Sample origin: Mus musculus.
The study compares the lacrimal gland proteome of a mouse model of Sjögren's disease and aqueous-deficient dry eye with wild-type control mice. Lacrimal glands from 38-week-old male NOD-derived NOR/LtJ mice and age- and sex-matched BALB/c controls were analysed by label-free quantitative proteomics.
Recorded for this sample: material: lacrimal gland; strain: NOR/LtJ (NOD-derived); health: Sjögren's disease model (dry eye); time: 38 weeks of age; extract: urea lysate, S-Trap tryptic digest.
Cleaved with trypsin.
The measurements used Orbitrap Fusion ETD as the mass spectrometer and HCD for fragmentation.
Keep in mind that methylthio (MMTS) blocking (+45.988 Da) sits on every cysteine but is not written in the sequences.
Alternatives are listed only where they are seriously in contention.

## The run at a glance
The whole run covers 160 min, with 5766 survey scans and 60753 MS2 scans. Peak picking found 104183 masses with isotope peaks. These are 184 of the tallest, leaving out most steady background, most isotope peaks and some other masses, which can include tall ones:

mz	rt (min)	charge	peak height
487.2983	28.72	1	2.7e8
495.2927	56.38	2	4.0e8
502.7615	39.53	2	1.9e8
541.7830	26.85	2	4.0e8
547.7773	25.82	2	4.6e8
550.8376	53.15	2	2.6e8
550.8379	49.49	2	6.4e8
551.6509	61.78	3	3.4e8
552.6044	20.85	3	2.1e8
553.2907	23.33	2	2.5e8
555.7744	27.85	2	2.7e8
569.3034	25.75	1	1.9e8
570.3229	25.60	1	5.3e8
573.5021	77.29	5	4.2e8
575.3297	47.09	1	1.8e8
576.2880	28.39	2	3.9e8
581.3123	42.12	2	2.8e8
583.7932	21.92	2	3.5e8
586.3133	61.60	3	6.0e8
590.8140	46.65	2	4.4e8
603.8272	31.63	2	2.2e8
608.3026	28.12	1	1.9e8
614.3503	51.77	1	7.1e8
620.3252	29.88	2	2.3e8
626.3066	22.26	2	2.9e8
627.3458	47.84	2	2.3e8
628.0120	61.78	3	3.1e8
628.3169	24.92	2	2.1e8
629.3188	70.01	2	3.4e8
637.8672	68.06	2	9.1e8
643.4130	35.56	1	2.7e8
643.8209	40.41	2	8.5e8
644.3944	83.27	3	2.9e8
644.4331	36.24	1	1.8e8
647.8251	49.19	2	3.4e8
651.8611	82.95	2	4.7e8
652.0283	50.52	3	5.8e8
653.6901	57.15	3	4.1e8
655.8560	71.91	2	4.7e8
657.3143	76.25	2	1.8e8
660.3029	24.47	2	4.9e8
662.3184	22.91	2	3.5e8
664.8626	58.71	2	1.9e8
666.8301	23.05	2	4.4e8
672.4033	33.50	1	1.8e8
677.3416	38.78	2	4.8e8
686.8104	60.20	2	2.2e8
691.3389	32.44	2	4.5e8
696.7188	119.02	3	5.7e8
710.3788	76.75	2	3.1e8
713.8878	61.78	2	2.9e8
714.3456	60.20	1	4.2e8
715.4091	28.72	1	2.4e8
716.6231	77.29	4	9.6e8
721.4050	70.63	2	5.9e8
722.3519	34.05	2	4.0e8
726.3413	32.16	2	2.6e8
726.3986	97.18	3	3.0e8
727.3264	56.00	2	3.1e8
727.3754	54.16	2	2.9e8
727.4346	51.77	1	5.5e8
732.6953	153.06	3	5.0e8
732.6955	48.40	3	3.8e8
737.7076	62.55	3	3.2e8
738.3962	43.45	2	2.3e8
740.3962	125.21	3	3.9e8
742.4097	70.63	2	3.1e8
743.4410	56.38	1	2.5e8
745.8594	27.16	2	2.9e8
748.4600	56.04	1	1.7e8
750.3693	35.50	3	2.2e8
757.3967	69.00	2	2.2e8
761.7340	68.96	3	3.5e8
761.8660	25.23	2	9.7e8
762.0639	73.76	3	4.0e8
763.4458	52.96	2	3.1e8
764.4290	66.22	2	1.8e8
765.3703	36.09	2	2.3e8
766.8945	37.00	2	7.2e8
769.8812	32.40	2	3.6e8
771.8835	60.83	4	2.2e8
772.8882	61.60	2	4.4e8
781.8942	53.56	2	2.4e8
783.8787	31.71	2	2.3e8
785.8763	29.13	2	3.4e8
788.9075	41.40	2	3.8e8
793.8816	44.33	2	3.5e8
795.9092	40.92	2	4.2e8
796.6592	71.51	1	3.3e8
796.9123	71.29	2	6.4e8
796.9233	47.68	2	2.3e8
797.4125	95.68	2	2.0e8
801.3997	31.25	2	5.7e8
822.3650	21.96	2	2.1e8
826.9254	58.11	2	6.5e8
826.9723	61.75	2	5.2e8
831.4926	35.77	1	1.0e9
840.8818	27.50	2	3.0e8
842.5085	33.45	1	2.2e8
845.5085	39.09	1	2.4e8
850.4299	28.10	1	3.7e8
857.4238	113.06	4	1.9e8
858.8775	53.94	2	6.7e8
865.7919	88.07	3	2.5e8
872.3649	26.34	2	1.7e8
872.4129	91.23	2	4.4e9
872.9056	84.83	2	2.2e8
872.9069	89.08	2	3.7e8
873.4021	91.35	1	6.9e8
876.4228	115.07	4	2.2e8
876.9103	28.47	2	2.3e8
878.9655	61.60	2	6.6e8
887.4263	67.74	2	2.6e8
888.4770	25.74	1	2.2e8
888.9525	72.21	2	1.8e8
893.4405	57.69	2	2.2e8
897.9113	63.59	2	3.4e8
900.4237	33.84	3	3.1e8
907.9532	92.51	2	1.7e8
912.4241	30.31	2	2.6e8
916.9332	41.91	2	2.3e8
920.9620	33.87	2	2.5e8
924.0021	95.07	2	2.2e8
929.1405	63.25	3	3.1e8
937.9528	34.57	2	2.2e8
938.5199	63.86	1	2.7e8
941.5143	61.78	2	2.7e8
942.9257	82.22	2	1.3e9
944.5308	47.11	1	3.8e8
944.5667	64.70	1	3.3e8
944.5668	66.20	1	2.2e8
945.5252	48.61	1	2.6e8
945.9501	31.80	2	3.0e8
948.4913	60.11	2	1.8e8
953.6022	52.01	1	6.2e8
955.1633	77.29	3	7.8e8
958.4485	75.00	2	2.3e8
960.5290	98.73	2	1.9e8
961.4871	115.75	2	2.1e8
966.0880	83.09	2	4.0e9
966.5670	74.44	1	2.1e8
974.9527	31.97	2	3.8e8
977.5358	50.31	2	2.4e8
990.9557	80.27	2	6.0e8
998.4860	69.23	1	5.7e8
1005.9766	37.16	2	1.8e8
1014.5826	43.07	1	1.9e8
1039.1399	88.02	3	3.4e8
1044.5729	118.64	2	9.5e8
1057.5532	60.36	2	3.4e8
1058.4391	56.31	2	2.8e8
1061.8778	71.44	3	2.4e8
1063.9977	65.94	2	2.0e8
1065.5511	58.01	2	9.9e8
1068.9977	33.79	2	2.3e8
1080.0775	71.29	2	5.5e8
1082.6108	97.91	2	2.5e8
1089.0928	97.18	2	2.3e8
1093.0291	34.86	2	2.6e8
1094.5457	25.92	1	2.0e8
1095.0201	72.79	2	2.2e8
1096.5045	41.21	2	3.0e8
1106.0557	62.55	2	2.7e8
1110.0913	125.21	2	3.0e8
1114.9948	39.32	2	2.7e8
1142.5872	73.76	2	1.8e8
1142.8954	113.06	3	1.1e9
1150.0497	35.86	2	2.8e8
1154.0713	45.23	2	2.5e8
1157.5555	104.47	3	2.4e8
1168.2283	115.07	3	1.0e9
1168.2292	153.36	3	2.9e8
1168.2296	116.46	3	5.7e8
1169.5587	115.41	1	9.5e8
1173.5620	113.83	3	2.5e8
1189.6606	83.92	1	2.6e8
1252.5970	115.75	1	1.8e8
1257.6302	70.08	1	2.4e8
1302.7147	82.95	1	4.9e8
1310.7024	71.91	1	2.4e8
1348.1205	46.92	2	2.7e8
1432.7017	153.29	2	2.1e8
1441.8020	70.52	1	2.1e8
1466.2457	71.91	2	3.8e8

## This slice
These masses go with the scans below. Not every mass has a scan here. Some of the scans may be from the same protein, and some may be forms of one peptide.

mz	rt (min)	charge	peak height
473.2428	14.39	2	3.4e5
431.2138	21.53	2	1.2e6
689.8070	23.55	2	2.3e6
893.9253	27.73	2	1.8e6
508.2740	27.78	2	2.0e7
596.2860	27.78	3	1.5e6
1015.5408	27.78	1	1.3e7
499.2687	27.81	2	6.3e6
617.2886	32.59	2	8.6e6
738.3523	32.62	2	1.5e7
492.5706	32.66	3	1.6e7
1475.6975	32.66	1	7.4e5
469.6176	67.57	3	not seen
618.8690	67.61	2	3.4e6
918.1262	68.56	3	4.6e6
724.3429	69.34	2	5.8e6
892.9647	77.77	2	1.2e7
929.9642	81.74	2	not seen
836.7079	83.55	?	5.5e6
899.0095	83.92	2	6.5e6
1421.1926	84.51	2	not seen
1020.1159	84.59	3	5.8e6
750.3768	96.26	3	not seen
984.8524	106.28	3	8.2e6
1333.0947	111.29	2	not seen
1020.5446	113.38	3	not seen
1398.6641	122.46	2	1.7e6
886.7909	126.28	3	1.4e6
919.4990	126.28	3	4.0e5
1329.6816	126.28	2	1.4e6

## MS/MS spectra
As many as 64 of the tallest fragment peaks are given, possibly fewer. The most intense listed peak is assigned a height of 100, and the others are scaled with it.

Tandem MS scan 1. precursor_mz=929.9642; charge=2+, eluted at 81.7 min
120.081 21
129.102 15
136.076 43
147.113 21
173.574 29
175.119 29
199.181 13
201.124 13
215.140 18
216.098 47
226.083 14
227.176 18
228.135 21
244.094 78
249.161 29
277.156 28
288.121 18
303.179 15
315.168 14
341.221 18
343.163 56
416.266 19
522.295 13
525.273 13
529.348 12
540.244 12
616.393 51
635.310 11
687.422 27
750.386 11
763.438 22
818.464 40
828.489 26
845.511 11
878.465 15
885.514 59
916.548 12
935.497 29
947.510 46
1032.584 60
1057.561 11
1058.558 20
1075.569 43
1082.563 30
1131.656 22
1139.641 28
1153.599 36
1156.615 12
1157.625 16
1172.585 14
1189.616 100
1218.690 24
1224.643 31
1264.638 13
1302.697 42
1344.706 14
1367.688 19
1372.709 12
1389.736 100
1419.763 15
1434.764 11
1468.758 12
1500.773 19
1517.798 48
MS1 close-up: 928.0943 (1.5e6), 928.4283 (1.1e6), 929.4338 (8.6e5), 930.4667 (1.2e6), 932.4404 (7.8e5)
Putative peptide: LYNTCSVFGPDGSLLVK (confidence 90%)
Source protein: Omega-amidase NIT2 (Nit2, Q9JHW2)
Peak identities:
  147.113 y1
  828.489 y8
  885.514 y9
  1032.584 y10
  1131.656 y11
  1218.690 y12
  1367.688 y13
  1468.758 y14
  277.156 b2
  129.102 y1-H2O
  249.161 a2
  120.081 imm(F)
  136.076 imm(Y)
Probably co-isolated: NEVQSLNQEMASLLQR (2+), giving y1 175.119, b2 244.094, y2 303.179, b3 343.163, y3 416.266, y4 529.348, y6 687.422, y7 818.464, y8 947.510, y9 1075.569, y10 1189.616, y11 1302.697, y12 1389.736, y13 1517.798

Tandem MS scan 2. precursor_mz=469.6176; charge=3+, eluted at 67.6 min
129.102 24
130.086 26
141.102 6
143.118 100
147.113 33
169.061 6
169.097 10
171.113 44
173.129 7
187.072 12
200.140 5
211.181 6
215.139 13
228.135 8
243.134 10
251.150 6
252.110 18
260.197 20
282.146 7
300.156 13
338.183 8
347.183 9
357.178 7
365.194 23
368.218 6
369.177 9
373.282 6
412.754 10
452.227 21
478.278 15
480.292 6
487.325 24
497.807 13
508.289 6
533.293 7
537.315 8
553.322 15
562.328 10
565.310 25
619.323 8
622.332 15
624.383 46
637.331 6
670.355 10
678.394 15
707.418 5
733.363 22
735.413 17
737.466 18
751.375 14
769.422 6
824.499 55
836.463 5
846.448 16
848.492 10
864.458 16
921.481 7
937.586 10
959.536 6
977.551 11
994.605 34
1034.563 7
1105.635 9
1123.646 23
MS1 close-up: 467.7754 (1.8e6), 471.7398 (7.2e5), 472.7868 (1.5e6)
Putative peptide: LGIEGLSLHNILK (confidence 99%)
Source protein: UDP-glucose:glycoprotein glucosyltransferase 1 (Uggt1, Q6P5E4)
Peak identities:
  147.113 y1
  260.197 y2
  373.282 y3
  487.325 y4
  624.383 y5
  737.466 y6
  824.499 y7
  412.754 y7^2
  937.586 y8
  994.605 y9
  497.807 y9^2
  1123.646 y10
  562.328 y10^2
  171.113 b2
  1034.563 b10
  129.102 y1-H2O
  130.086 y1-NH3
  1105.635 y10-H2O
  553.322 y10-H2O^2
  143.118 a2
  169.061 int EG-H2O
  187.072 int EG
  200.140 int NI-CO
  215.139 int IE-CO
  228.135 int NI
  243.134 int IE
  251.150 int LH
  252.110 int HN
  282.146 int GIE-H2O
  300.156 int GIE
  338.183 int SLH
  357.178 int GIEG
  365.194 int LHN
  452.227 int SLHN
  478.278 int LHNI

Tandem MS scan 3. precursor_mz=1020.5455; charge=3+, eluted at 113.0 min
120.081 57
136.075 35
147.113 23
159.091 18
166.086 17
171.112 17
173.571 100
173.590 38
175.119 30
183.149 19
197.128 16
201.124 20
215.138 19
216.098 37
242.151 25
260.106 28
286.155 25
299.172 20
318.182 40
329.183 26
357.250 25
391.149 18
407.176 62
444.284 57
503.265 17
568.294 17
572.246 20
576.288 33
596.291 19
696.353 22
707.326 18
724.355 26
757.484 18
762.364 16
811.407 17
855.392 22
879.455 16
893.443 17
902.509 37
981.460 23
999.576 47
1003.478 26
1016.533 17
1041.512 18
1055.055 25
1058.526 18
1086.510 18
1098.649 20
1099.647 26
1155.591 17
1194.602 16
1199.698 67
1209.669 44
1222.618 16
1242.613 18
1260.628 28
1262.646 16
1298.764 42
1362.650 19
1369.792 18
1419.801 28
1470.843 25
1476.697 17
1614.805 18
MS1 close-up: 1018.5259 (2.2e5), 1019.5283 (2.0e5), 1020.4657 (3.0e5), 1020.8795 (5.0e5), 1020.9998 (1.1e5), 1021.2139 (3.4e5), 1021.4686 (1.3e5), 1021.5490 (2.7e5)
Putative peptide: GSMGTGVGLGGFGGAGVGGITAVTVNQSLLSPLK (confidence 90%)
Source protein: Keratin, type II cytoskeletal 8 (Krt8, P11679) (or a close relative)
Peak identities:
  147.113 y1
  357.250 y3
  444.284 y4
  757.484 y7
  999.576 y9
  1098.649 y10
  1199.698 y11
  1298.764 y12
  1369.792 y13
  1470.843 y14
  1362.650 b17
  1476.697 b19
  572.246 b7-H2O
  1003.478 b12-H2O
  216.098 int GTG
  329.183 int QSL
  120.081 imm(F)
  1099.647 y10 13C

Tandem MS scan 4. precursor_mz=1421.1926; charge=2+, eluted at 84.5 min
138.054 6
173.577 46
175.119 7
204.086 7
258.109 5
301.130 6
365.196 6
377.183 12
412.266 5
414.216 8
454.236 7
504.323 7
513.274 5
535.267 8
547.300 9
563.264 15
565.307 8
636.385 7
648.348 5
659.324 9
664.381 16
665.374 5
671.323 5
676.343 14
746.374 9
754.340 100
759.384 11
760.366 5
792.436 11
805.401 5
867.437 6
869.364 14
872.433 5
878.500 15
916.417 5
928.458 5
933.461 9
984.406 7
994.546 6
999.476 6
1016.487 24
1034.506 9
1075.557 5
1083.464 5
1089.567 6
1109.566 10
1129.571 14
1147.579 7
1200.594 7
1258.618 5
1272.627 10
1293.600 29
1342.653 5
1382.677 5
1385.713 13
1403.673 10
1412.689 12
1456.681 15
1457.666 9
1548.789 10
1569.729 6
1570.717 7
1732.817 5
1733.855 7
Putative peptide: HGGLSLVQTTDYIYPIVDDPYMMGR (confidence 90%)
Source protein: Selenide, water dikinase 1 (Sephs1, Q8BH69)
Peak identities:
  175.119 y1
  754.340 y6
  869.364 y7
  984.406 y8
  1083.464 y9
  1293.600 y11
  1456.681 y12
  1569.729 y13
  1732.817 y14
  365.196 b4
  565.307 b6
  664.381 b7
  792.436 b8
  994.546 b10
  1109.566 b11
  1272.627 b12
  1385.713 b13
  1548.789 b14
  547.300 b6-H2O
  636.385 a7
  1412.689 p-NH3^2

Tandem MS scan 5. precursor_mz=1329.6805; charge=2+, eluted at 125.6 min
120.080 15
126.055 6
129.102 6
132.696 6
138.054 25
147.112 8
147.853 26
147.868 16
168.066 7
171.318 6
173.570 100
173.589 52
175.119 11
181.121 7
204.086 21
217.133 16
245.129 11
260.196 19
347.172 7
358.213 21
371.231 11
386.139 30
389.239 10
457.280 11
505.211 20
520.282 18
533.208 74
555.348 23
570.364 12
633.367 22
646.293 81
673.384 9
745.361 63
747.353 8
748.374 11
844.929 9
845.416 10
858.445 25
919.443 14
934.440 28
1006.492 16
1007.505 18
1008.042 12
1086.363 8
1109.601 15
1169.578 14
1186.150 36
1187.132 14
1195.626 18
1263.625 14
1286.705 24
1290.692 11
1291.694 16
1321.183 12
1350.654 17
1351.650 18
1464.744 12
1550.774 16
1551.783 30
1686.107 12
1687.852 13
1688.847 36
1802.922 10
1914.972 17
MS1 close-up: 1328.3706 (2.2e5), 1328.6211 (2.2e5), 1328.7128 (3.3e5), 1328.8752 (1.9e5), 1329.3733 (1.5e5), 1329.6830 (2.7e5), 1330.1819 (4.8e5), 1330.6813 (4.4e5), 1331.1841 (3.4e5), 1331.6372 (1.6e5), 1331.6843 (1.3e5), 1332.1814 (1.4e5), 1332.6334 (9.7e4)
Putative peptide: [Acetyl]-MDPFLVLLHSLSGSLSGNDLMELK (confidence 99%)
Source protein: FAS-associated death domain protein (Fadd, Q61160)
Peak identities:
  147.112 y1
  260.196 y2
  389.239 y3
  520.282 y4
  633.367 y5
  1006.492 y9
  1263.625 y12
  1350.654 y13
  1550.774 y15
  1687.852 y16
  386.139 b3
  533.208 b4
  646.293 b5
  745.361 b6
  858.445 b7
  1195.626 b10
  129.102 y1-H2O
  371.231 y3-H2O
  845.416 y7-NH3
  1290.692 b11-H2O
  505.211 a4
  1321.183 p-NH3^2
  217.133 int PF-CO
  245.129 int PF
  358.213 int PFL
  457.280 int PFLV
  570.364 int PFLVL
  120.080 imm(F)
  1291.694 b11-H2O 13C
  1351.650 y13 13C
  1551.783 y15 13C

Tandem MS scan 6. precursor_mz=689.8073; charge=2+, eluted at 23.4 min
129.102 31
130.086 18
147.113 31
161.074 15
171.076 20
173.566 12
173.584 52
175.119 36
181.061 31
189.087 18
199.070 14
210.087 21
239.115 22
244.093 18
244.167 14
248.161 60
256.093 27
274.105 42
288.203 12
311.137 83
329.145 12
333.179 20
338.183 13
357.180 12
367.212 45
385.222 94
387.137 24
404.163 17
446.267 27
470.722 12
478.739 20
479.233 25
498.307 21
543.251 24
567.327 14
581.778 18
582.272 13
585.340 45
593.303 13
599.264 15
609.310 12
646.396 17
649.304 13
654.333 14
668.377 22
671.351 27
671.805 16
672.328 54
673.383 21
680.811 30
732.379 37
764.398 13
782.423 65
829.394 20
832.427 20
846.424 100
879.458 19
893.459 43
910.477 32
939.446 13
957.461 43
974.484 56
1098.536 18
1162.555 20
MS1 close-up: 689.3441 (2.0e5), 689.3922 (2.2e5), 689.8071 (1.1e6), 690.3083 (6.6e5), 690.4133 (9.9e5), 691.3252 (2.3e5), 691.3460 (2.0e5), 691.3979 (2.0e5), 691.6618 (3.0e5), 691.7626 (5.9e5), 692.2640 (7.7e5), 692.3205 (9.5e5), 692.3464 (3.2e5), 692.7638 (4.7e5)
Putative peptide: ESGMQNM[Oxidation]SIHTK (confidence 99%)
Source protein: Keratin, type II cytoskeletal 8 (Krt8, P11679) (or a close relative)
Peak identities:
  147.113 y1
  248.161 y2
  385.222 y3
  498.307 y4
  585.340 y5
  732.379 y6
  846.424 y7
  974.484 y8
  1162.555 y10
  581.778 y10^2
  274.105 b3
  129.102 y1-H2O
  130.086 y1-NH3
  367.212 y3-H2O
  567.327 y5-H2O
  668.377 y6-CH4SO
  782.423 y7-CH4SO
  829.394 y7-NH3
  910.477 y8-CH4SO
  957.461 y8-NH3
  478.739 y8-H2O^2
  479.233 y8-NH3^2
  199.070 b2-H2O
  256.093 b3-H2O
  387.137 b4-H2O
  189.087 a2
  680.811 p-H2O^2
  239.115 int HT
  338.183 int SIH
  404.163 int SGMQ

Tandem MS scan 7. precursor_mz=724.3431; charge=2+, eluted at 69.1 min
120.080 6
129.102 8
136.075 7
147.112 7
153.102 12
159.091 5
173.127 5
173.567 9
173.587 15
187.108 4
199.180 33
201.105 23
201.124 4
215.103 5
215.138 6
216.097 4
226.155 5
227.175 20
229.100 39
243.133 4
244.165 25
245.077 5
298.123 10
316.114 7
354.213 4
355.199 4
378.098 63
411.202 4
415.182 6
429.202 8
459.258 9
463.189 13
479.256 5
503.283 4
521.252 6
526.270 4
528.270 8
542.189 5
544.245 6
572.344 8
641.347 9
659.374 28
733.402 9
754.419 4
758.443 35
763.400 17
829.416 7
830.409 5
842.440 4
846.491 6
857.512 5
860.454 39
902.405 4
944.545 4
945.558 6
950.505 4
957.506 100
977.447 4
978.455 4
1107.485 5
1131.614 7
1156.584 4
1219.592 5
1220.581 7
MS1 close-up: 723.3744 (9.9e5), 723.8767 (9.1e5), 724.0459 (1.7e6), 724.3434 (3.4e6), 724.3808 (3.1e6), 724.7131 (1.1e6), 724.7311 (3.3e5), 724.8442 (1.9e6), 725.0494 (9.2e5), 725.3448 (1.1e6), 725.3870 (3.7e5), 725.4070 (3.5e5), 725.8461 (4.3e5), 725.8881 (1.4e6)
Putative peptide: PMCIPPPYADLGK (confidence 99%)
Source protein: Non-selective voltage-gated ion channel VDAC2 (Vdac2, Q60930)
Peak identities:
  147.112 y1
  503.283 y5
  763.400 y7
  860.454 y8
  957.506 y9
  479.256 y9^2
  1219.592 y11
  229.100 b2
  378.098 b3
  129.102 y1-H2O
  187.108 y2-NH3
  842.440 y8-H2O
  201.105 a2
  526.270 int PPPYA
  544.245 int PPYAD
  136.075 imm(Y)

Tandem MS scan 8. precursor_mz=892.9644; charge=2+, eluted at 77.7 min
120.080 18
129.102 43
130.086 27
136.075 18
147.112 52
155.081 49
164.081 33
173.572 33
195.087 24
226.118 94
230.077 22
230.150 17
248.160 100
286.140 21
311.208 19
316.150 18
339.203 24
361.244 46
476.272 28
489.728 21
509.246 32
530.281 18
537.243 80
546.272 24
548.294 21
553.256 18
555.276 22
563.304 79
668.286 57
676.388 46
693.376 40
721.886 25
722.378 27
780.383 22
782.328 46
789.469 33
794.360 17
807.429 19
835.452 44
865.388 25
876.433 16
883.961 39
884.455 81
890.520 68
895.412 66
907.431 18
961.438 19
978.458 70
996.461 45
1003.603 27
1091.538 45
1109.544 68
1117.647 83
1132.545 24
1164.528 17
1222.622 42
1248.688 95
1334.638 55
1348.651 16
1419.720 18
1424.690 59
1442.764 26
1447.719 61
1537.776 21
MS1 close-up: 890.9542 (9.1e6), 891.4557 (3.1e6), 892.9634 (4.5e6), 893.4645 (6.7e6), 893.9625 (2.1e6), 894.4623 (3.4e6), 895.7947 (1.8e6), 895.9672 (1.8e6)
Putative peptide: N[Deamidated]GGLGHMNITLLSDITK (confidence 99%)
Source protein: Thioredoxin-dependent peroxide reductase, mitochondrial (Prdx3, P20108)
Peak identities:
  147.112 y1
  248.160 y2
  361.244 y3
  476.272 y4
  563.304 y5
  676.388 y6
  789.469 y7
  890.520 y8
  1003.603 y9
  1117.647 y10
  1248.688 y11
  693.376 y12^2
  1442.764 y13
  721.886 y13^2
  835.452 y16^2
  230.077 b3
  537.243 b6
  668.286 b7
  782.328 b8
  895.412 b9
  996.461 b10
  1109.544 b11
  555.276 b11^2
  1222.622 b12
  1424.690 b14
  1537.776 b15
  129.102 y1-H2O
  130.086 y1-NH3
  230.150 y2-H2O
  546.272 y5-NH3
  978.458 b10-H2O
  489.728 b10-H2O^2
  1091.538 b11-H2O
  509.246 a6
  883.961 p-H2O^2
  884.455 p-NH3^2
  195.087 int GH
  316.150 int LSD

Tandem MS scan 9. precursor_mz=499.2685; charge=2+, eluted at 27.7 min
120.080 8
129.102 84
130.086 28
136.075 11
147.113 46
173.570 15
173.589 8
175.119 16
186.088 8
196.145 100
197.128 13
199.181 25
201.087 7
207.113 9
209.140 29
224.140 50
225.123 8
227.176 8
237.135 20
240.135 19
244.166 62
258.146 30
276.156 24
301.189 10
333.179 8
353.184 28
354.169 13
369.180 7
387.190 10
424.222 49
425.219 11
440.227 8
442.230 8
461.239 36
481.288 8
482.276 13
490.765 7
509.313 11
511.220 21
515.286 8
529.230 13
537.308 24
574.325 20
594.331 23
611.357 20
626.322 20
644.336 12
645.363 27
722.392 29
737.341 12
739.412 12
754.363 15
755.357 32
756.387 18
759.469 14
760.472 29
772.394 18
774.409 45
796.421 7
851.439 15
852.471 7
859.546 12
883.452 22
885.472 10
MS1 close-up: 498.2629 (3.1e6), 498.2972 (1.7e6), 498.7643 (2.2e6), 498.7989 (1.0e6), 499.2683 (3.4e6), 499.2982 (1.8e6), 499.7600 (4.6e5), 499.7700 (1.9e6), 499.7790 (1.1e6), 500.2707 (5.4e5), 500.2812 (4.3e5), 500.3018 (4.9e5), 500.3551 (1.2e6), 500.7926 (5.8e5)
Putative peptide: QLE[Dehydrated]ALGQEK (confidence 25%)
Source protein: Keratin, type II cytoskeletal 8 (Krt8, P11679) (or a close relative), if the peptide is right
Peak identities:
  147.113 y1
  276.156 y2
  461.239 y4
  574.325 y5
  645.363 y6
  756.387 y7
  353.184 b3
  424.222 b4
  537.308 b5
  594.331 b6
  722.392 b7
  851.439 b8
  129.102 y1-H2O
  130.086 y1-NH3
  258.146 y2-H2O
  387.190 y3-NH3
  224.140 b2-H2O
  225.123 b2-NH3
  509.313 a5
  490.765 p-NH3^2

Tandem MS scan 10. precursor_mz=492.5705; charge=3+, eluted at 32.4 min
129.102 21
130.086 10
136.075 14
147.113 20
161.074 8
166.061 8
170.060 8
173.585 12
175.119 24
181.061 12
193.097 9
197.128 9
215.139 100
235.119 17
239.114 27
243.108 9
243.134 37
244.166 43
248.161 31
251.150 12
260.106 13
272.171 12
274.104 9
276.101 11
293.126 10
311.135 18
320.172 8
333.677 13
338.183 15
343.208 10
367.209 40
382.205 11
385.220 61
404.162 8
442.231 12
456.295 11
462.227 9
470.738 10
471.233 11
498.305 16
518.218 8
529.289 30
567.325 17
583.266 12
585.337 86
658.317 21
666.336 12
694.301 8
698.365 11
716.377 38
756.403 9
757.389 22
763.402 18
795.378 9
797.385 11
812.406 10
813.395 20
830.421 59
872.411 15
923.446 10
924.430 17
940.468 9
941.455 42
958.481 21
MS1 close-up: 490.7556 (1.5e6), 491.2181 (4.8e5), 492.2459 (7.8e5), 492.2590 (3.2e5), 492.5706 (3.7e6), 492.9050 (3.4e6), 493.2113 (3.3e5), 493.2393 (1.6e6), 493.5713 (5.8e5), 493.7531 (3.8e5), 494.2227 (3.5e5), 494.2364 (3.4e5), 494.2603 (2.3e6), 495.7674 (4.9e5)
Relative to scan 6, the neutral mass is about 97.09 Da heavier. Shared peaks include that scan's y1, y2, y3, y4 and y5.
Putative peptide: LESGMQNMSIHTK (confidence 99%)
Source protein: Keratin, type II cytoskeletal 8 (Krt8, P11679) (or a close relative)
Peak identities:
  147.113 y1
  248.161 y2
  385.220 y3
  498.305 y4
  585.337 y5
  716.377 y6
  830.421 y7
  958.481 y8
  243.134 b2
  129.102 y1-H2O
  130.086 y1-NH3
  367.209 y3-H2O
  567.325 y5-H2O
  698.365 y6-H2O
  812.406 y7-H2O
  813.395 y7-NH3
  940.468 y8-H2O
  941.455 y8-NH3
  470.738 y8-H2O^2
  471.233 y8-NH3^2
  215.139 a2
  239.114 int HT
  243.108 int QN
  251.150 int IH
  260.106 int MQ
  274.104 int ESG
  276.101 int SGM
  320.172 int SIH-H2O
  338.183 int SIH
  404.162 int SGMQ

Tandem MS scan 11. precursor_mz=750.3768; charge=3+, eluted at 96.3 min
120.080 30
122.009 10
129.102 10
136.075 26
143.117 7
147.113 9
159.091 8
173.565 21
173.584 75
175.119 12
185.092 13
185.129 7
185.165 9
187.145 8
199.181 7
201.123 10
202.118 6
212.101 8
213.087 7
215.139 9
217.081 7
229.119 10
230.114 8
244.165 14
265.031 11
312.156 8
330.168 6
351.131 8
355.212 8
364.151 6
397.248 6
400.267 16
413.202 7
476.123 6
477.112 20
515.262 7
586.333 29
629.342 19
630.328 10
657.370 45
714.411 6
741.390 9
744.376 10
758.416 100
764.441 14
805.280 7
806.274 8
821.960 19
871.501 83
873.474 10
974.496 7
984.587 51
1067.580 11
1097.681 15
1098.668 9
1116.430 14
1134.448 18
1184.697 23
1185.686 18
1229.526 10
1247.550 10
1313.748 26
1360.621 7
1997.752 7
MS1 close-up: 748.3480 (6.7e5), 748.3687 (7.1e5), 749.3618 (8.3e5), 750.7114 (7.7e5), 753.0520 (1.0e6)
Putative peptide: QTCDLDTLESLLLTAADRPK (confidence 99%)
Source protein: UDP-glucose:glycoprotein glucosyltransferase 1 (Uggt1, Q6P5E4)
Peak identities:
  147.113 y1
  244.165 y2
  400.267 y3
  586.333 y5
  657.370 y6
  758.416 y7
  871.501 y8
  984.587 y9
  1097.681 y10
  1184.697 y11
  1313.748 y12
  764.441 y14^2
  821.960 y15^2
  230.114 b2
  129.102 y1-H2O
  741.390 y7-NH3
  212.101 b2-H2O
  213.087 b2-NH3
  476.123 b4-H2O
  477.112 b4-NH3
  805.280 b7-H2O
  806.274 b7-NH3
  1134.448 b10-H2O
  1360.621 b12-H2O
  202.118 a2
  744.376 p-H2O^3
  187.145 int TL-CO
  201.123 int SL
  215.139 int TL
  217.081 int DT
  229.119 int DL
  265.031 int CD
  312.156 int LDT-H2O
  330.168 int LDT

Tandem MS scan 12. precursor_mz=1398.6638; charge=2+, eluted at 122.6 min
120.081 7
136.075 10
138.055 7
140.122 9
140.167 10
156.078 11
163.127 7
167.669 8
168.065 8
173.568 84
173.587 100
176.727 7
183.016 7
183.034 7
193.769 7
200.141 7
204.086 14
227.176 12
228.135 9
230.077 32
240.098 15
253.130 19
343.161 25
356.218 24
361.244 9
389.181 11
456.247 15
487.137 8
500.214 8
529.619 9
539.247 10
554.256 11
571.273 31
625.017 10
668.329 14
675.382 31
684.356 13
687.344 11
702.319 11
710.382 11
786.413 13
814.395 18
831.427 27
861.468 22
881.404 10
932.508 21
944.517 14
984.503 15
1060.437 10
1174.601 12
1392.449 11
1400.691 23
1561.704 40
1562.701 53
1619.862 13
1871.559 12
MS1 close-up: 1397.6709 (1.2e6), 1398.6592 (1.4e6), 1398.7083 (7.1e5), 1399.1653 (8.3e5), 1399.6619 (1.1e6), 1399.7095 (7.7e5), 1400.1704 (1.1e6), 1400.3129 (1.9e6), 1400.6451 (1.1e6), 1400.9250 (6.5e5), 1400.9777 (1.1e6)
Putative peptide: DNIIDLFLYQPQYLNAIQTMCPH (confidence 99%)
Source protein: Eukaryotic translation initiation factor 3 subunit E (Eif3e, P60229)
Peak identities:
  156.078 y1
  253.130 y2
  1060.437 y9
  1561.704 y13
  230.077 b2
  343.161 b3
  456.247 b4
  571.273 b5
  684.356 b6
  831.427 b7
  944.517 b8
  814.395 b7-NH3
  389.181 int YQP
  687.344 int PQYLNA
  120.081 imm(F)
  136.075 imm(Y)
  1562.701 y13 13C

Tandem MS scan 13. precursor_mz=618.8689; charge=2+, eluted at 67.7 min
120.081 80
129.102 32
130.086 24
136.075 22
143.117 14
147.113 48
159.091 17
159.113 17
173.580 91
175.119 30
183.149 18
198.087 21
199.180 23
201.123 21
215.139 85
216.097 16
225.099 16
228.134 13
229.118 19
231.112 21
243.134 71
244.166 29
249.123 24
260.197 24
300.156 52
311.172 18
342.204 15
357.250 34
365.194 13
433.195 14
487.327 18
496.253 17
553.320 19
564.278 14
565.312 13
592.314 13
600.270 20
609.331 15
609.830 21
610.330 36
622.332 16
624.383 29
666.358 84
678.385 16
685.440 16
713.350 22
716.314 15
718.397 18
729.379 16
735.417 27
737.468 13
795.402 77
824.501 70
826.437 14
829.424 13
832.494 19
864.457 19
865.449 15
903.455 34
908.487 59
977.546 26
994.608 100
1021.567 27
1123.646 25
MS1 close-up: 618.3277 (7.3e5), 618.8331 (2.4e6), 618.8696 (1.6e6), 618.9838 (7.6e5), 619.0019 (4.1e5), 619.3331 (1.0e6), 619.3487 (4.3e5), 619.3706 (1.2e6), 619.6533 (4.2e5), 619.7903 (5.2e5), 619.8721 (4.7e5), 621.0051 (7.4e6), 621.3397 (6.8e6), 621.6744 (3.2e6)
Relative to scan 2, the neutral mass is about 170.11 Da lighter. The peaks in common include that scan's y1, y2, y4, y5, y6, y7, y9 and y10. Moved by the same mass: that scan's b10 to 864.457 (b8 here).
Putative peptide: IEGLSLHNILK (confidence 99%)
Source protein: UDP-glucose:glycoprotein glucosyltransferase 1 (Uggt1, Q6P5E4)
Peak identities:
  147.113 y1
  260.197 y2
  487.327 y4
  624.383 y5
  737.468 y6
  824.501 y7
  994.608 y9
  1123.646 y10
  243.134 b2
  300.156 b3
  864.457 b8
  977.546 b9
  129.102 y1-H2O
  130.086 y1-NH3
  553.320 y10-H2O^2
  215.139 a2
  365.194 int LHN

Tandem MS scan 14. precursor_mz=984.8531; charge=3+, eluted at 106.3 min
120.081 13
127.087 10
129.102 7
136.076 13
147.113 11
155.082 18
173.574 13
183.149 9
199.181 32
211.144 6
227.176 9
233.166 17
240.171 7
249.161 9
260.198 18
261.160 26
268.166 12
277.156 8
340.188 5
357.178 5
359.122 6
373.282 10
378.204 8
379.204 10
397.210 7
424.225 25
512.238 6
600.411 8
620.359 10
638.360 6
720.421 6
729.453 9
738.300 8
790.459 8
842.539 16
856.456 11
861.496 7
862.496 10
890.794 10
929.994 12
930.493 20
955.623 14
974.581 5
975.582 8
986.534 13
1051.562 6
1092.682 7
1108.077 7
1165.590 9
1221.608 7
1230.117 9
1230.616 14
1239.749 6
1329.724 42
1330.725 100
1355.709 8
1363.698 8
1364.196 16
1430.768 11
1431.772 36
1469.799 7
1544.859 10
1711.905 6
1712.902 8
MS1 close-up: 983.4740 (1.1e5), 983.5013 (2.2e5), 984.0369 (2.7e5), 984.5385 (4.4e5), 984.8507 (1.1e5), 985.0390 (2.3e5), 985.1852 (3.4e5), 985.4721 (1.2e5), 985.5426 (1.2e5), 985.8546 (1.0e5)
Putative peptide: IIGPLEDNELFNQDDFHLLENIILK (confidence 99%)
Source protein: UDP-glucose:glycoprotein glucosyltransferase 1 (Uggt1, Q6P5E4)
Peak identities:
  147.113 y1
  260.198 y2
  373.282 y3
  600.411 y5
  729.453 y6
  842.539 y7
  955.623 y8
  1092.682 y9
  1239.749 y10
  1469.799 y12
  1711.905 y14
  856.456 y14^2
  929.994 y15^2
  986.534 y16^2
  1108.077 y18^2
  1165.590 y19^2
  1230.117 y20^2
  1363.698 y23^2
  227.176 b2
  129.102 y1-H2O
  1221.608 y20-NH3^2
  199.181 a2
  268.166 int IGP
  340.188 int PLE
  357.178 int NEL
  359.122 int EDN
  397.210 int GPLE
  120.081 imm(F)
  930.493 y15^2 13C
  1230.616 y20^2 13C
  1364.196 y23^2 13C
  1712.902 y14 13C
Probably co-isolated: FIYITPEELAAVANFIR (2+), giving b2 261.160, b3 424.225, b5 638.360, y7 790.459, y8 861.496, y9 974.581, y12 1329.724, y13 1430.768

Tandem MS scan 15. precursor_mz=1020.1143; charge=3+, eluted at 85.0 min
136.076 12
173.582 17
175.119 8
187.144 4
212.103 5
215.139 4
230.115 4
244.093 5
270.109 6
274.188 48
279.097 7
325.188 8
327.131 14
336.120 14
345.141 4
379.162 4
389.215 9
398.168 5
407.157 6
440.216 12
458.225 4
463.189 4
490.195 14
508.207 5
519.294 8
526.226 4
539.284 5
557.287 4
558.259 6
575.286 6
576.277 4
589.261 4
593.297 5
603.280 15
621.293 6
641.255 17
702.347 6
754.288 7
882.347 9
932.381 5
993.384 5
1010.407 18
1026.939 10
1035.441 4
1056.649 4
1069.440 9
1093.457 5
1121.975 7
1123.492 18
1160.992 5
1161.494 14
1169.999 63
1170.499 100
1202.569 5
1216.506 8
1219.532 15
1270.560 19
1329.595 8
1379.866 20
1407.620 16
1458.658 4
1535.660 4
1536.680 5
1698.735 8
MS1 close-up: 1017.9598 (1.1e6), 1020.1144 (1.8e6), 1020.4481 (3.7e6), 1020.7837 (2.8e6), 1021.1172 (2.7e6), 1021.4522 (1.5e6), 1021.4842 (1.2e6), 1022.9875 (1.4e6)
Putative peptide: YDGATIVPGDQGADYQHFIQQCTDDVR (confidence 99%)
Source protein: Coactosin-like protein (Cotl1, Q9CQI6)
Peak identities:
  175.119 y1
  274.188 y2
  389.215 y3
  754.288 y6
  882.347 y7
  1010.407 y8
  1123.492 y9
  1270.560 y10
  1407.620 y11
  1698.735 y13
  1035.441 y17^2
  1169.999 y20^2
  1219.532 y21^2
  279.097 b2
  336.120 b3
  407.157 b4
  508.207 b5
  621.293 b6
  993.384 y8-NH3
  1026.939 y17-NH3^2
  1160.992 y20-H2O^2
  1161.494 y20-NH3^2
  490.195 b5-H2O
  603.280 b6-H2O
  702.347 b7-H2O
  379.162 a4
  593.297 a6
  187.144 int TI-CO
  212.103 int GAT-H2O
  215.139 int TI
  230.115 int GAT
  244.093 int DQ
  270.109 int PGD
  345.141 int DGAT
  398.168 int PGDQ
  526.226 int PGDQGA
  136.076 imm(Y)
  1170.499 y20^2 13C

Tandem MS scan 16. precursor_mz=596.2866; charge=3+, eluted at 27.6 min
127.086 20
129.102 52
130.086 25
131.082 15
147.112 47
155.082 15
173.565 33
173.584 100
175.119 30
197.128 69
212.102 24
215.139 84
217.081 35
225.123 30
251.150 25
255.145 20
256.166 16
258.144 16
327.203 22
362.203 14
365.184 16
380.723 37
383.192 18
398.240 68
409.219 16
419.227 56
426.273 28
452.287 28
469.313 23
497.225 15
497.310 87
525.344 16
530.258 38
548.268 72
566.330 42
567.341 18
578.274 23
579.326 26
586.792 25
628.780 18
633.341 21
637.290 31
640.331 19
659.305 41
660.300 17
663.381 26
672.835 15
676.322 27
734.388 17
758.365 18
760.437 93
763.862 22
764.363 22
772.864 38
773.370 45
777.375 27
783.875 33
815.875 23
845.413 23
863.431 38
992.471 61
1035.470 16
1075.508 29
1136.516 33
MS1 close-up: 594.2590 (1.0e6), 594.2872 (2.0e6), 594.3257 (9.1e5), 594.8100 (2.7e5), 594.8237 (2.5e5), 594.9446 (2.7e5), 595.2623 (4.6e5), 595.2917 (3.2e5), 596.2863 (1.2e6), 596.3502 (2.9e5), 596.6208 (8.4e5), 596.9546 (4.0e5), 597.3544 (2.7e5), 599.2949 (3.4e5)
Putative peptide: ELGTLHTEETQEGSQK (confidence 99%)
Source protein: UDP-glucose:glycoprotein glucosyltransferase 1 (Uggt1, Q6P5E4)
Peak identities:
  147.112 y1
  362.203 y3
  419.227 y4
  548.268 y5
  676.322 y6
  777.375 y7
  1035.470 y9
  1136.516 y10
  637.290 y11^2
  772.864 y14^2
  129.102 y1-H2O
  130.086 y1-NH3
  258.144 y2-NH3
  530.258 y5-H2O
  659.305 y6-NH3
  628.780 y11-NH3^2
  763.862 y14-H2O^2
  764.363 y14-NH3^2
  225.123 b2-H2O
  383.192 b4-H2O
  633.341 b6-H2O
  734.388 b7-H2O
  863.431 b8-H2O
  992.471 b9-H2O
  215.139 a2
  409.219 int GTLH
  773.370 y14^2 13C

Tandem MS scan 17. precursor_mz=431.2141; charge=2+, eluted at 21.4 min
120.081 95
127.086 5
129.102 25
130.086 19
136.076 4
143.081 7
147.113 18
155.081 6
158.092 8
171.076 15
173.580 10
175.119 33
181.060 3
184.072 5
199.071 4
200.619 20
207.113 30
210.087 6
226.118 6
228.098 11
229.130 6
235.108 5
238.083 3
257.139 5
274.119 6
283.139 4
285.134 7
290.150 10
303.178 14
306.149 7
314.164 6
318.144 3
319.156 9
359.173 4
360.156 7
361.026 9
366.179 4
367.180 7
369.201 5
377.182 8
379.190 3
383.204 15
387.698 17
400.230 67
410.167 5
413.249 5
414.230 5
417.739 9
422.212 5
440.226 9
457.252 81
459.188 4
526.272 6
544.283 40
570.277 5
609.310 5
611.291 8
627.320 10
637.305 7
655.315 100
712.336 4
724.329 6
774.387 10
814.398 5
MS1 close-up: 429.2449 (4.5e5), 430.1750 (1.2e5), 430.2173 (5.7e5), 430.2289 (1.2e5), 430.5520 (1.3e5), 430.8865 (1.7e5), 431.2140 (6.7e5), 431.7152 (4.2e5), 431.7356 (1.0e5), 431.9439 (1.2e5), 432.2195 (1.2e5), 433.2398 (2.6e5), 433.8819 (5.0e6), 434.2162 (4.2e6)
Putative peptide: SFT[Dehydrated]SGPGAR (confidence 90%)
Source protein: Keratin, type II cytoskeletal 8 (Krt8, P11679) (or a close relative)
Peak identities:
  175.119 y1
  303.178 y3
  400.230 y4
  200.619 y4^2
  457.252 y5
  229.130 y5^2
  544.283 y6
  627.320 y7
  314.164 y7^2
  774.387 y8
  387.698 y8^2
  235.108 b2
  318.144 b3
  158.092 y1-NH3
  383.204 y4-NH3
  440.226 y5-NH3
  526.272 y6-H2O
  609.310 y7-H2O
  207.113 a2
  290.150 a3
  422.212 p-H2O^2
  127.086 int GP-CO
  143.081 int T[Dehydrated]S-CO
  155.081 int GP
  171.076 int T[Dehydrated]S
  210.087 int T[Dehydrated]SG-H2O
  226.118 int PGA
  228.098 int T[Dehydrated]SG
  283.139 int GPGA
  120.081 imm(F)

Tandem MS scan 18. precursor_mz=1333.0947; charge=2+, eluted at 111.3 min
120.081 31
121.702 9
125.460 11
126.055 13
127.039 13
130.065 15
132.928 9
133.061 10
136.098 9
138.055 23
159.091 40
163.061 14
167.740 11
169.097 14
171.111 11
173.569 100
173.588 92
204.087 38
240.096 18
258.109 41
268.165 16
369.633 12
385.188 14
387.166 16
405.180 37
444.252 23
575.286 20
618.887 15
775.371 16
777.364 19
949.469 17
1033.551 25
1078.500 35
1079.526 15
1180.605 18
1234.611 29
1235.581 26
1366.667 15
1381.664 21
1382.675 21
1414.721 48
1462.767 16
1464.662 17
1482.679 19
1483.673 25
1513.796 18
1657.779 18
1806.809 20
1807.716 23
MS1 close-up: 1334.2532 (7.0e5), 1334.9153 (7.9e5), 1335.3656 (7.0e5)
Putative peptide: EQFWPAVCEFFGVEATGEESSIR via the M+1 peak (confidence 90%)
Source protein: NADPH--cytochrome P450 reductase (Por, P37040)
Peak identities:
  777.364 y7
  949.469 y9
  1078.500 y10
  1234.611 y12
  1381.664 y13
  1657.779 y15
  258.109 b2
  405.180 b3
  444.252 y4-H2O
  240.096 b2-H2O
  387.166 b3-H2O
  268.165 int PAV
  120.081 imm(F)
  159.091 imm(W)
  1382.675 y13 13C

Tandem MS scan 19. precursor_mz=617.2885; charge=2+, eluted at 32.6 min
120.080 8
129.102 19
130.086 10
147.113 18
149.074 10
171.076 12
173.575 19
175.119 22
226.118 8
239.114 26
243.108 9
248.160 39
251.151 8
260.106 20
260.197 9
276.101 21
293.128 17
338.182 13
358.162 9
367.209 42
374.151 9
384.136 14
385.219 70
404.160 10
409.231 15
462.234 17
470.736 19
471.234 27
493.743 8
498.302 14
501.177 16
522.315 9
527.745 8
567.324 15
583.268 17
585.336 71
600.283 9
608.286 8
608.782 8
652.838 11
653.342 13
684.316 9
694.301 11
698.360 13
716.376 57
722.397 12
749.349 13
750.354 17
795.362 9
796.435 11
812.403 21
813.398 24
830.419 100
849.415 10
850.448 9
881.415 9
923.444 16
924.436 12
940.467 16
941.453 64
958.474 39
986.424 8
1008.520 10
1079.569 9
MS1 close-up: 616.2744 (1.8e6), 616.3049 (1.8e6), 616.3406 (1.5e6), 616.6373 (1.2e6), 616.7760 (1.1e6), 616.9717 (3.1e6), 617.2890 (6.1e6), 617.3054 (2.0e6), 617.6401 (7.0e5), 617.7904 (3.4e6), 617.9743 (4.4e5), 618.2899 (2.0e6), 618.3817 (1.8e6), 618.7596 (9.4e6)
Relative to scan 10, this peptide measures about 242.13 Da lighter. Recurring here: scan 10's y1, y2, y3, y4, y5, y6, y7 and y8.
Putative peptide: SGMQNMSIHTK (confidence 99%)
Source protein: Keratin, type II cytoskeletal 8 (Krt8, P11679) (or a close relative)
Peak identities:
  147.113 y1
  248.160 y2
  385.219 y3
  498.302 y4
  585.336 y5
  716.376 y6
  830.419 y7
  958.474 y8
  276.101 b3
  404.160 b4
  986.424 b9
  129.102 y1-H2O
  130.086 y1-NH3
  367.209 y3-H2O
  567.324 y5-H2O
  698.360 y6-H2O
  812.403 y7-H2O
  813.398 y7-NH3
  940.467 y8-H2O
  941.453 y8-NH3
  470.736 y8-H2O^2
  471.234 y8-NH3^2
  501.177 b5-NH3
  608.286 p-H2O^2
  608.782 p-NH3^2
  239.114 int HT
  243.108 int QN
  251.151 int IH
  260.106 int MQ
  338.182 int SIH
  374.151 int MQN

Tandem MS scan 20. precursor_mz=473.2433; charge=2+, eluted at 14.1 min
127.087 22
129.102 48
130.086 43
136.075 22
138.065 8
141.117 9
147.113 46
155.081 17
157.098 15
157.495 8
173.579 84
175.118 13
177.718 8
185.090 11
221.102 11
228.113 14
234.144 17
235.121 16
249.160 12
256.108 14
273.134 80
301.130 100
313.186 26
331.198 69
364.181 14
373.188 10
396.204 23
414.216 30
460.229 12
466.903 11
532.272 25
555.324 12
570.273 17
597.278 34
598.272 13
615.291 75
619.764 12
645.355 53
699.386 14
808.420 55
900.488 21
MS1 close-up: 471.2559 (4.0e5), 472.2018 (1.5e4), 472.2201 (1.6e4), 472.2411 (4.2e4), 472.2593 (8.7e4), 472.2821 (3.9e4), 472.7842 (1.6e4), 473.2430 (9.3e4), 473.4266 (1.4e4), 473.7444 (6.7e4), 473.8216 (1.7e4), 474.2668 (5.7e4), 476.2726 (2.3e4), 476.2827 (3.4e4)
Putative peptide: HYISNPSK (confidence 99%)
Source protein: UDP-glucose:glycoprotein glucosyltransferase 1 (Uggt1, Q6P5E4)
Peak identities:
  147.113 y1
  234.144 y2
  331.198 y3
  532.272 y5
  645.355 y6
  808.420 y7
  301.130 b2
  414.216 b3
  615.291 b5
  129.102 y1-H2O
  130.086 y1-NH3
  313.186 y3-H2O
  396.204 b3-H2O
  597.278 b5-H2O
  273.134 a2
  157.098 int PS-CO
  185.090 int PS
  136.075 imm(Y)

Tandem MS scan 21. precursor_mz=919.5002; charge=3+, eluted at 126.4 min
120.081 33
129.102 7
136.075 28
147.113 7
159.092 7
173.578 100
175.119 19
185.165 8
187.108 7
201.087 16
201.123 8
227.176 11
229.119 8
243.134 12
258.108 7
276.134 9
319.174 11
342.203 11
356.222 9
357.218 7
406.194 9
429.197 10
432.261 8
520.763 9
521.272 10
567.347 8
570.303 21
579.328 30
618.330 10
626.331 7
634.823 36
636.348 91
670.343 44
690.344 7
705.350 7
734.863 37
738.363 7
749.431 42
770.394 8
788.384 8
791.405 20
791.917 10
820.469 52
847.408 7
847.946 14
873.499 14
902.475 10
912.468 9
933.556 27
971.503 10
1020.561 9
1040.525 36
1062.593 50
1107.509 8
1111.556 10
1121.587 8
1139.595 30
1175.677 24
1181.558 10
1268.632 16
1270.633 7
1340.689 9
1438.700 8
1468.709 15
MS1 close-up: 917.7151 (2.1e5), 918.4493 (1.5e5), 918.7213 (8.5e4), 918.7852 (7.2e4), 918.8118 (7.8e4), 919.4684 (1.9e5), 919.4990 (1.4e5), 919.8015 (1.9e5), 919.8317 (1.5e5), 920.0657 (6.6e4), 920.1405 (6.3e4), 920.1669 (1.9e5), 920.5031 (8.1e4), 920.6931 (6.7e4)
Putative peptide: VPGTVLSQEEVEAELIELALGFLGSR (confidence 90%); else PVGTVLSQEEVEAELIELALGFLGSR (confidence 10%)
Source protein: Protein phosphatase 1F (Ppm1f, Q8CGA0)
Peak identities, assuming the first:
  175.119 y1
  319.174 y3
  432.261 y4
  579.328 y5
  636.348 y6
  749.431 y7
  820.469 y8
  933.556 y9
  1062.593 y10
  1175.677 y11
  567.347 b6
  1040.525 b10
  1139.595 b11
  1268.632 b12
  1468.709 b14
  618.330 y6-H2O
  1121.587 b11-H2O
  201.087 int EA
  201.123 int TV
  227.176 int LI
  229.119 int EV
  243.134 int EL
  258.108 int QE
  429.197 int EVEA
  120.081 imm(F)

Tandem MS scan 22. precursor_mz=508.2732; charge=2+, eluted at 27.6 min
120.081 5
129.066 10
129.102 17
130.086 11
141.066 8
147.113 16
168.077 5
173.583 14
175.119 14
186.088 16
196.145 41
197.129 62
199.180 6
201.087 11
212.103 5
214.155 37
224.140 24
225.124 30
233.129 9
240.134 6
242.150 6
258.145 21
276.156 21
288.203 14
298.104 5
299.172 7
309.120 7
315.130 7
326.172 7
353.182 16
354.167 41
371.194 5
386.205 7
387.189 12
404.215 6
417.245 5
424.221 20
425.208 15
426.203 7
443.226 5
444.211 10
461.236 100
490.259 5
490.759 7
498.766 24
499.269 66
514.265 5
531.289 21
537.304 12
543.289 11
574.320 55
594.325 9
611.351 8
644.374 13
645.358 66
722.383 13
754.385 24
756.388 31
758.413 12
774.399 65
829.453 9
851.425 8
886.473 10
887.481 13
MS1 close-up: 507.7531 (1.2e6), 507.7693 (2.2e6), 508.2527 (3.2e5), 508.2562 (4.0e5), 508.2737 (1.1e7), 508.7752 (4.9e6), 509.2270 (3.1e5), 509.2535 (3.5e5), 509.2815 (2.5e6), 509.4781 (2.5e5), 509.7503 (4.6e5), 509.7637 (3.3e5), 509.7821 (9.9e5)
Putative peptide: QLEALGQEK (confidence 99%)
Source protein: Keratin, type II cytoskeletal 8 (Krt8, P11679) (or a close relative)
Peak identities:
  147.113 y1
  276.156 y2
  404.215 y3
  461.236 y4
  574.320 y5
  645.358 y6
  774.399 y7
  887.481 y8
  242.150 b2
  371.194 b3
  129.102 y1-H2O
  130.086 y1-NH3
  258.145 y2-H2O
  386.205 y3-H2O
  387.189 y3-NH3
  443.226 y4-H2O
  444.211 y4-NH3
  756.388 y7-H2O
  224.140 b2-H2O
  225.124 b2-NH3
  353.182 b3-H2O
  354.167 b3-NH3
  424.221 b4-H2O
  425.208 b4-NH3
  537.304 b5-H2O
  594.325 b6-H2O
  722.383 b7-H2O
  851.425 b8-H2O
  214.155 a2
  499.269 p-H2O^2
  186.088 int GQ
  201.087 int EA
  299.172 int LGQ
  315.130 int GQE

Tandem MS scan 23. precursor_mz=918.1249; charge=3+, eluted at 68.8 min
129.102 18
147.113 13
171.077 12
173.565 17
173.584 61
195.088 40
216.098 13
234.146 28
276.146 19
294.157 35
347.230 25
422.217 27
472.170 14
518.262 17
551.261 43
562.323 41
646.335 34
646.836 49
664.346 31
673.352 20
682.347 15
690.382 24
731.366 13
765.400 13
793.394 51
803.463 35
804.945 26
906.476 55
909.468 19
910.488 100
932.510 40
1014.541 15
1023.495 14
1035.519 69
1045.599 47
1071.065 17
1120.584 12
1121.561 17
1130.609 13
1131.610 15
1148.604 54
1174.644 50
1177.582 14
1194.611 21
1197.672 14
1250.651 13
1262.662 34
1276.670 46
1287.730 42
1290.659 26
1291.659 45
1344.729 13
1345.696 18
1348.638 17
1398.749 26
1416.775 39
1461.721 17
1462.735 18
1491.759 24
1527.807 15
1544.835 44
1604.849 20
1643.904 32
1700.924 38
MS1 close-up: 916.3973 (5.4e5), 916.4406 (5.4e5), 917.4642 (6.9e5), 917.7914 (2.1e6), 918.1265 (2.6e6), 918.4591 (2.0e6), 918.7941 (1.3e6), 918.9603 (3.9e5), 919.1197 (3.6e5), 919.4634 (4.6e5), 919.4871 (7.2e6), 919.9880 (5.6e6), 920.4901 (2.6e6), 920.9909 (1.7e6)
Putative peptide: no peptide assigned

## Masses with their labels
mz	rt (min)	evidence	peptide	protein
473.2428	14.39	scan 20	HYISNPSK	Uggt1
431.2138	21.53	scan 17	SFT[Dehydrated]SGPGAR	Krt8 (or a close relative)
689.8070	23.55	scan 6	ESGMQNM[Oxidation]SIHTK	Krt8 (or a close relative)
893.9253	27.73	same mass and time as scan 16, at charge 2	ELGTLHTEETQEGSQK	Uggt1
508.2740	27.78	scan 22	QLEALGQEK	Krt8 (or a close relative)
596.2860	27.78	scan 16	ELGTLHTEETQEGSQK	Uggt1
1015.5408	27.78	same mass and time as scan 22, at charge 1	QLEALGQEK	Krt8 (or a close relative)
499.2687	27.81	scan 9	QLE[Dehydrated]ALGQEK (only a guess)	Krt8 (or a close relative), if the peptide is right
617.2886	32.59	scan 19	SGMQNMSIHTK	Krt8 (or a close relative)
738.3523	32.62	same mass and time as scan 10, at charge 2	LESGMQNMSIHTK	Krt8 (or a close relative)
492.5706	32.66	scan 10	LESGMQNMSIHTK	Krt8 (or a close relative)
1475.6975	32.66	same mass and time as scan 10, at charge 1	LESGMQNMSIHTK	Krt8 (or a close relative)
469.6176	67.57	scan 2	LGIEGLSLHNILK	Uggt1
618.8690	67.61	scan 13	IEGLSLHNILK	Uggt1
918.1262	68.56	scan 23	no label	-
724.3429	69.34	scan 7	PMCIPPPYADLGK	Vdac2
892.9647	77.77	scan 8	N[Deamidated]GGLGHMNITLLSDITK	Prdx3
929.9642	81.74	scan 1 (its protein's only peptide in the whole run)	LYNTCSVFGPDGSLLVK	Nit2 (rests on one peptide)
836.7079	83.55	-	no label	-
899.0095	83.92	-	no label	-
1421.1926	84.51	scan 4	HGGLSLVQTTDYIYPIVDDPYMMGR	Sephs1
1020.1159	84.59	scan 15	YDGATIVPGDQGADYQHFIQQCTDDVR	Cotl1
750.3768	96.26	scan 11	QTCDLDTLESLLLTAADRPK	Uggt1
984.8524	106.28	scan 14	IIGPLEDNELFNQDDFHLLENIILK	Uggt1
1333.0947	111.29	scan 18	EQFWPAVCEFFGVEATGEESSIR via the M+1 peak	Por
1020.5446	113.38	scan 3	GSMGTGVGLGGFGGAGVGGITAVTVNQSLLSPLK	Krt8 (or a close relative)
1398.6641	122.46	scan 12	DNIIDLFLYQPQYLNAIQTMCPH	Eif3e
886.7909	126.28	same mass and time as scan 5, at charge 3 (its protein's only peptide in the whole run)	[Acetyl]-MDPFLVLLHSLSGSLSGNDLMELK	Fadd (rests on one peptide)
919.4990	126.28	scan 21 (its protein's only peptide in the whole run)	VPGTVLSQEEVEAELIELALGFLGSR	Ppm1f (rests on one peptide)
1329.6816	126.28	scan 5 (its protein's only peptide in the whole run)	[Acetyl]-MDPFLVLLHSLSGSLSGNDLMELK	Fadd (rests on one peptide)

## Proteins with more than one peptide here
- Scans 2, 11, 13, 14, 16 and 20: 6 peptides of UDP-glucose:glycoprotein glucosyltransferase 1 (Uggt1, Q6P5E4). These scans cover residues 157-176, 229-236, 427-439, 899-923 and 1532-1547 of its 1551 residues.
- Scans 3, 6, 10, 17, 19 and 22: 6 peptides of Keratin, type II cytoskeletal 8 (Krt8, P11679). These scans cover residues 24-32, 50-83, 156-164 and 408-420 of its 490 residues. Scan 9 may belong here too.